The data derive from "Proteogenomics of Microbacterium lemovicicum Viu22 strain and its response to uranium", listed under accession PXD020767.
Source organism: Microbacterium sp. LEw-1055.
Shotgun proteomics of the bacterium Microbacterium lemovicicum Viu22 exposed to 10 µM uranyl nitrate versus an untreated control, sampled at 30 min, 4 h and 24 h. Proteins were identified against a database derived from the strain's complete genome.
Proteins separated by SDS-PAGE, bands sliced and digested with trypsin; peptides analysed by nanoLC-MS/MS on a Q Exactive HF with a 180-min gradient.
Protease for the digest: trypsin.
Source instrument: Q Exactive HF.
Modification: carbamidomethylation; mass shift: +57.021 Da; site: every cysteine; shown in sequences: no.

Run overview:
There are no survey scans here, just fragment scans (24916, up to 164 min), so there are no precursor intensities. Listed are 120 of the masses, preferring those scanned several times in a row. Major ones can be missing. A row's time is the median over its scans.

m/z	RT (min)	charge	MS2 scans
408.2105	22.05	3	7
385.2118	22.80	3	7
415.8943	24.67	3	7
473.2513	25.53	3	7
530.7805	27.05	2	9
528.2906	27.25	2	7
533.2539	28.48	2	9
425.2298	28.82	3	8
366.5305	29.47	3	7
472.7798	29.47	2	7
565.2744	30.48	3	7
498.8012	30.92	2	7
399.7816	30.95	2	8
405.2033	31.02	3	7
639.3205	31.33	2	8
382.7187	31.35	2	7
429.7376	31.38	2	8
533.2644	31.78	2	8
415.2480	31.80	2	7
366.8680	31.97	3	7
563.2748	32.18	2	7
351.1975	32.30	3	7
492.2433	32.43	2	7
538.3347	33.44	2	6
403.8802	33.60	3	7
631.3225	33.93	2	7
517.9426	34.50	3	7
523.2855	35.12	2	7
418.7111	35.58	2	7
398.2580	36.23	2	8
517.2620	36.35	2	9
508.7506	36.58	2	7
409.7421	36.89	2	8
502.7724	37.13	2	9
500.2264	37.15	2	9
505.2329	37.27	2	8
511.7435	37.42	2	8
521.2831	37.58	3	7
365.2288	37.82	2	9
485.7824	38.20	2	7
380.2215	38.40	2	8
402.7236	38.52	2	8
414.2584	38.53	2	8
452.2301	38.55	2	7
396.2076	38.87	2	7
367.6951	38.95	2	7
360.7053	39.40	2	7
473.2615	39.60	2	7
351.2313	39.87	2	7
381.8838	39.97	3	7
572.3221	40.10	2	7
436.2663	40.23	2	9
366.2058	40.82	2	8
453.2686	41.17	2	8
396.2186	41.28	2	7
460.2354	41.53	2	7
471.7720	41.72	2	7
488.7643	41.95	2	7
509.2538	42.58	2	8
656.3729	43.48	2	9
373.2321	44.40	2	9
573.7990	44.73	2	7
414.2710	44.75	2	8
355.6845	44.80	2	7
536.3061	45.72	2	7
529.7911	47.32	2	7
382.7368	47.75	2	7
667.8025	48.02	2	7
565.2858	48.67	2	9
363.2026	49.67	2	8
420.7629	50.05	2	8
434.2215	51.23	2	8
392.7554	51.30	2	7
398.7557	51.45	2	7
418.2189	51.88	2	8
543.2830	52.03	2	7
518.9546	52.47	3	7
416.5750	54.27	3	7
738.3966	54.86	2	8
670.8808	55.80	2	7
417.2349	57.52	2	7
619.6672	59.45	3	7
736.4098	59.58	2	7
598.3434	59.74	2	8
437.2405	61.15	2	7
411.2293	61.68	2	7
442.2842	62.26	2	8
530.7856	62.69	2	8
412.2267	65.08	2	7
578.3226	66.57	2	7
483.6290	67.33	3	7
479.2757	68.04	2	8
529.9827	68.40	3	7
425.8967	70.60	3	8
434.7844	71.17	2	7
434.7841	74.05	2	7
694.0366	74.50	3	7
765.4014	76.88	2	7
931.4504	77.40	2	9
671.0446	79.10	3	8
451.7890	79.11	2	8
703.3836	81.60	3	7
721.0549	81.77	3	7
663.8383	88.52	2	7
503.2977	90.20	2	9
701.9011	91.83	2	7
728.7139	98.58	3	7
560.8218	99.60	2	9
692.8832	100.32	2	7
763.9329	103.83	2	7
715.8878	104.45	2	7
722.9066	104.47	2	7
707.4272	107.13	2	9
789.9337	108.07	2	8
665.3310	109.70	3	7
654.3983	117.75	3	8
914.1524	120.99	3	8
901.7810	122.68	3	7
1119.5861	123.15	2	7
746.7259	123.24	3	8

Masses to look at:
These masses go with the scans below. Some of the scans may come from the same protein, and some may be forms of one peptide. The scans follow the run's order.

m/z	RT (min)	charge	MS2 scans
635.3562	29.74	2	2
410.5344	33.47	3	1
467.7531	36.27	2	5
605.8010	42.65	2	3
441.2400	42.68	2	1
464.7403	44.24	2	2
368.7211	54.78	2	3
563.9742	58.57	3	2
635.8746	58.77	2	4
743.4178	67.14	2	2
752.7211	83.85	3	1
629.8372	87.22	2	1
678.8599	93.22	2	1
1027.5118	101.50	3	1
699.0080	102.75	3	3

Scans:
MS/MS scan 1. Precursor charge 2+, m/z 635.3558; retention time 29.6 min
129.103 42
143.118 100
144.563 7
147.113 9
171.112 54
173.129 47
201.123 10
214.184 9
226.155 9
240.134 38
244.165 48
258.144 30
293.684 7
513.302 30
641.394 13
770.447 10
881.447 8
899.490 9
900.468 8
Proposed peptides:
1. AVSLEEKPATPK (99%)
Fragment annotation:
m/z 129.103: y1-H2O
m/z 143.118: a2
m/z 147.113: y1
m/z 171.112: b2
m/z 173.129: int(SL-CO)
m/z 201.123: int(SL)
m/z 226.155: y2-H2O
m/z 240.134: b3-H2O
m/z 244.165: y2
m/z 258.144: b3
m/z 513.302: y5
m/z 641.394: y6
m/z 770.447: y7
m/z 899.490: y8

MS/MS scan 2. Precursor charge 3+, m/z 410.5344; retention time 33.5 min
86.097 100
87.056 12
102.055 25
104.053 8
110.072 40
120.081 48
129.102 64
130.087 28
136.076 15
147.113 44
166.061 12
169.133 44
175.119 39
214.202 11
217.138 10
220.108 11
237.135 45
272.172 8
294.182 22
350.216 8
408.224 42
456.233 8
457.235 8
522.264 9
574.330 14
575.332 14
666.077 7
Proposed peptides:
1. VHIGDNGEGGFK (99%)
Fragment annotation:
m/z 86.097: imm. L/I
m/z 87.056: imm. N
m/z 102.055: imm. E
m/z 110.072: imm. H
m/z 120.081: imm. F
m/z 129.102: y1-H2O
m/z 130.087: y1-NH3
m/z 147.113: y1
m/z 237.135: b2
m/z 294.182: y2
m/z 350.216: b3
m/z 408.224: y4
m/z 522.264: b5

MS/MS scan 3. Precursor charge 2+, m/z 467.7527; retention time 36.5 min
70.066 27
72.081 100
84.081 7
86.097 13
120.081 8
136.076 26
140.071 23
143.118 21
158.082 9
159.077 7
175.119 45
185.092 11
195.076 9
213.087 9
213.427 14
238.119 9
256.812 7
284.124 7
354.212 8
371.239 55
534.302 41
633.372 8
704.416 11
Proposed peptides:
1. ETAVYPVR (99%)
Fragment annotation:
m/z 70.066: imm. P
m/z 72.081: imm. V
m/z 136.076: imm. Y
m/z 175.119: y1
m/z 213.087: b2-H2O
m/z 284.124: b3-H2O
m/z 354.212: y3-NH3
m/z 371.239: y3
m/z 534.302: y4
m/z 633.372: y5

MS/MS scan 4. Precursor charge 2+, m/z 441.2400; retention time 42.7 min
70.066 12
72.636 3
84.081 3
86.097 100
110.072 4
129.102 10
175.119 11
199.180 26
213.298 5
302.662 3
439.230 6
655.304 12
Proposed peptides:
1. LITDYTR (65%)
2. none of these (35%)
Fragment annotation:
m/z 86.097: imm. L/I
m/z 175.119: y1
m/z 199.180: a2
m/z 439.230: y3
m/z 655.304: y5

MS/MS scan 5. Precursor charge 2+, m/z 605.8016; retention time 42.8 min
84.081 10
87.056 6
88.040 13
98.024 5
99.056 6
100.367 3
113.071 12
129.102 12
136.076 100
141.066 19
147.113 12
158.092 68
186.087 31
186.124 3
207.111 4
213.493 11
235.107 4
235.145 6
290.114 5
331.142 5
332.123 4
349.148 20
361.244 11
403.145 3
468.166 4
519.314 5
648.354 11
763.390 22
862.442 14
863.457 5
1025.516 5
Proposed peptides:
1. NAYVDEGTTLK (99%)
Fragment annotation:
m/z 84.081: imm. K-NH3
m/z 87.056: a1
m/z 88.040: imm. D
m/z 129.102: y1-H2O
m/z 136.076: imm. Y
m/z 147.113: y1
m/z 158.092: a2
m/z 186.087: b2
m/z 207.111: int(AY-CO)
m/z 235.107: int(AY)
m/z 331.142: b3-H2O
m/z 332.123: b3-NH3
m/z 349.148: b3
m/z 361.244: y3
m/z 403.145: int(DEGT)
m/z 519.314: y5
m/z 648.354: y6
m/z 763.390: y7
m/z 862.442: y8
m/z 1025.516: y9

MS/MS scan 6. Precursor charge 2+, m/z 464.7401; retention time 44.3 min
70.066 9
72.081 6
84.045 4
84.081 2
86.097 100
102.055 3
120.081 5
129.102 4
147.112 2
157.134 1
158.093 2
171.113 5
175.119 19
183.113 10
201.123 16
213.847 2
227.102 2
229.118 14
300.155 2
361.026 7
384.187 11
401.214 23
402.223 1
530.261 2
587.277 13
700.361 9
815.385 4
Proposed peptides:
1. LDLGEPER (99%)
Fragment annotation:
m/z 70.066: imm. P
m/z 84.045: imm. E-H2O
m/z 86.097: imm. L/I
m/z 102.055: imm. E
m/z 158.093: y1-NH3
m/z 171.113: int(LG)
m/z 175.119: y1
m/z 201.123: a2
m/z 227.102: int(EP)
m/z 229.118: b2
m/z 300.155: int(LGE)
m/z 384.187: y3-NH3
m/z 401.214: y3
m/z 530.261: y4
m/z 587.277: y5
m/z 700.361: y6
m/z 815.385: y7

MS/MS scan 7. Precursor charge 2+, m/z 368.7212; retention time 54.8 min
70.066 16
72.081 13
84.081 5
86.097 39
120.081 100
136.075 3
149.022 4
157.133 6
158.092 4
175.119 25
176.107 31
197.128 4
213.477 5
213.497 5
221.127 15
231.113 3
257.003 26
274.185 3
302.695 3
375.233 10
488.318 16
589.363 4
Proposed peptides: not identified

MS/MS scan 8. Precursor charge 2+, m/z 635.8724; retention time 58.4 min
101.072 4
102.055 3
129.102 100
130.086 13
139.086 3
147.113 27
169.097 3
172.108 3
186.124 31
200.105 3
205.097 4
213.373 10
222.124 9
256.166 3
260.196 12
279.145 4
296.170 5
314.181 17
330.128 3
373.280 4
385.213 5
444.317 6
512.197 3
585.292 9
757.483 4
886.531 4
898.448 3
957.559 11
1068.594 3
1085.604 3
Proposed peptides:
1. GKQAEEALAILK (99%)
Fragment annotation:
m/z 101.072: imm. Q
m/z 102.055: imm. E
m/z 129.102: y1-H2O
m/z 130.086: y1-NH3
m/z 147.113: y1
m/z 169.097: b2-NH3
m/z 172.108: int(QA-CO)
m/z 186.124: b2
m/z 200.105: int(QA)
m/z 256.166: int(ALA)
m/z 260.196: y2
m/z 296.170: b3-H2O
m/z 314.181: b3
m/z 330.128: int(AEE)
m/z 373.280: y3
m/z 385.213: b4
m/z 444.317: y4
m/z 757.483: y7
m/z 886.531: y8
m/z 898.448: b9
m/z 957.559: y9
m/z 1068.594: y10-NH3
m/z 1085.604: y10

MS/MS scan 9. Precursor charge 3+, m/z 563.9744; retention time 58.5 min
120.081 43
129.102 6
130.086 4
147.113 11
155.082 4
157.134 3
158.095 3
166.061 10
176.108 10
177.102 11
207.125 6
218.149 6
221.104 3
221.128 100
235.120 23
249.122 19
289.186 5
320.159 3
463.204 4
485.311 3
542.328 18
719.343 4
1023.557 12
Proposed peptides:
1. TFAIPHGGGGPGVGPVAAK (90%)
Fragment annotation:
m/z 120.081: imm. F
m/z 129.102: y1-H2O
m/z 130.086: y1-NH3
m/z 147.113: y1
m/z 155.082: int(GP)
m/z 207.125: int(PH-CO)
m/z 218.149: y2
m/z 221.128: a2
m/z 235.120: int(PH)
m/z 249.122: b2
m/z 289.186: y3
m/z 320.159: b3
m/z 463.204: int(PHGGGG)
m/z 485.311: y5
m/z 542.328: y6
m/z 1023.557: y13

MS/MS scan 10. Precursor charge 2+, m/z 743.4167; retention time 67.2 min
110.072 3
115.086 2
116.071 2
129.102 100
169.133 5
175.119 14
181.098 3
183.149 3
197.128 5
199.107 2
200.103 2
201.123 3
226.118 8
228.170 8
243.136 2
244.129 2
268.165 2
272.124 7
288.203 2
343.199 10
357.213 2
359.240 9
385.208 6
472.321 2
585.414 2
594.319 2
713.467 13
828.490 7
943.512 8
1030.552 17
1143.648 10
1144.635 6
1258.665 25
Proposed peptides:
1. VKDLSDDQLIALR (99%)
Fragment annotation:
m/z 175.119: y1
m/z 201.123: int(LS)
m/z 228.170: b2
m/z 244.129: int(KD)
m/z 288.203: y2
m/z 343.199: b3
m/z 357.213: int(KDL)
m/z 359.240: y3
m/z 472.321: y4
m/z 585.414: y5
m/z 713.467: y6
m/z 828.490: y7
m/z 943.512: y8
m/z 1030.552: y9
m/z 1143.648: y10
m/z 1258.665: y11

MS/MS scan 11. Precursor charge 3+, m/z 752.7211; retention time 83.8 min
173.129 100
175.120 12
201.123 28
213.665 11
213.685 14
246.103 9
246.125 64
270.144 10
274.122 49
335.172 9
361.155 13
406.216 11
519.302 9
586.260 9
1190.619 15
Proposed peptides:
1. TVCLIPSSAHGTNAASAVLAGMK (90%)
Fragment annotation:
m/z 173.129: a2
m/z 201.123: b2
m/z 246.125: int(CL-CO)
m/z 274.122: int(CL)
m/z 335.172: y3
m/z 361.155: b3
m/z 406.216: y4
m/z 519.302: y5
m/z 1190.619: y13

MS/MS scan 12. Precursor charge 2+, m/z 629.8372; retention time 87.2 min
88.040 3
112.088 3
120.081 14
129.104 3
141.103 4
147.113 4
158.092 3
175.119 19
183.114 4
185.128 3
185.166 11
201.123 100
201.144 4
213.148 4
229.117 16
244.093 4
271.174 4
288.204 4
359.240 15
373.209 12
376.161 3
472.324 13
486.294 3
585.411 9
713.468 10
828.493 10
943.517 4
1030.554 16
Against scan 10, the neutral mass is about 227.16 Da lighter. Recurring here: that scan's y2, y3, y4, y5, y6, y7, y8 and y9.
Proposed peptides:
1. DLSDDQLIALR (99%)
Fragment annotation:
m/z 88.040: a1
m/z 112.088: imm. R-NH3
m/z 158.092: y1-NH3
m/z 175.119: y1
m/z 185.128: int(IA)
m/z 201.123: a2
m/z 229.117: b2
m/z 244.093: int(DQ)
m/z 271.174: y2-NH3
m/z 288.204: y2
m/z 359.240: y3
m/z 472.324: y4
m/z 585.411: y5
m/z 713.468: y6
m/z 828.493: y7
m/z 943.517: y8
m/z 1030.554: y9

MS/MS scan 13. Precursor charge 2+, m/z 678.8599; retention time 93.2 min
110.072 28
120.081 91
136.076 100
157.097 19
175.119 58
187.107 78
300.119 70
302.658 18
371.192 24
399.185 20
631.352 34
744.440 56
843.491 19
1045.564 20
Proposed peptides:
1. DVPSDVLAQLGSR (99%)
Fragment annotation:
m/z 175.119: y1
m/z 187.107: a2
m/z 300.119: int(PSD)
m/z 371.192: a4
m/z 399.185: b4
m/z 631.352: y6
m/z 744.440: y7
m/z 843.491: y8
m/z 1045.564: y10

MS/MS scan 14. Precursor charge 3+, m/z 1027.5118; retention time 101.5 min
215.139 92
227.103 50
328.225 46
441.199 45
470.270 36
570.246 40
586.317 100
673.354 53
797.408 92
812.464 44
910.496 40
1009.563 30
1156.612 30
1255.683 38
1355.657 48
Proposed peptides:
1. IHTSTTGVLVFPEVDEPDEVEISPNDLK (60%)
2. none of these (40%)
Fragment annotation:
m/z 227.103: int(PE)
m/z 441.199: int(PEVD)
m/z 586.317: y5
m/z 673.354: y6
m/z 797.408: b8
m/z 910.496: b9
m/z 1009.563: b10
m/z 1355.657: y12

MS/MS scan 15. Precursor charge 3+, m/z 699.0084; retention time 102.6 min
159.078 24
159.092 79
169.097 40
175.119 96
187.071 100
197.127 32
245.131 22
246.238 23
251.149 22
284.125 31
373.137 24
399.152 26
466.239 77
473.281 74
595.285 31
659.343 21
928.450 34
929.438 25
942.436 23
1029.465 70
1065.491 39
Proposed peptides:
1. VPADDAERLVSEAFEAGYR (90%)
Fragment annotation:
m/z 175.119: y1
m/z 197.127: b2
m/z 284.125: int(PAD)
m/z 373.137: int(ADDA)
m/z 399.152: int(PADD)
m/z 466.239: y4
m/z 595.285: y5
m/z 942.436: y8
m/z 1029.465: y9

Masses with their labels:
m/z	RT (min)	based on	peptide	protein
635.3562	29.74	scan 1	AVSLEEKPATPK	-
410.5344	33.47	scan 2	VHIGDNGEGGFK	-
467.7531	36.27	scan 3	ETAVYPVR	gcvP
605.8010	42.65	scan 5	NAYVDEGTTLK	rplV
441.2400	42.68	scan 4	LITDYTR (uncertain)	atpG, if the peptide is right
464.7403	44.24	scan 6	LDLGEPER	-
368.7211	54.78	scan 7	not assigned	-
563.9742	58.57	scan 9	TFAIPHGGGGPGVGPVAAK	gcvP
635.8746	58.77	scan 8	GKQAEEALAILK	rplV
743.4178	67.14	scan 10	VKDLSDDQLIALR	rpsM
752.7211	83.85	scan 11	TVCLIPSSAHGTNAASAVLAGMK	a variant or close relative of gcvP
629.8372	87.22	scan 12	DLSDDQLIALR	rpsM
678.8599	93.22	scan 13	DVPSDVLAQLGSR	-
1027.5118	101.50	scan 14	IHTSTTGVLVFPEVDEPDEVEISPNDLK (uncertain)	-
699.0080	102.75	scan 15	VPADDAERLVSEAFEAGYR	-

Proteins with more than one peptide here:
- Scans 3, 9 and 11: 3 peptides of Glycine dehydrogenase (decarboxylating) (gcvP, A0A147EZP8, Microbacterium testaceum) or of its close relatives.
- Scans 5 and 8: 2 peptides of Large ribosomal subunit protein uL22 (rplV, A0A147F585, Microbacterium testaceum). These scans cover residues 27-38 and 79-89 of its 132 residues.
- Scans 10 and 12: 2 peptides of 30S ribosomal protein S13 (rpsM, A0ACD4B4K8, Microbacterium maritypicum). These scans cover residues 45-57 of its 124 residues.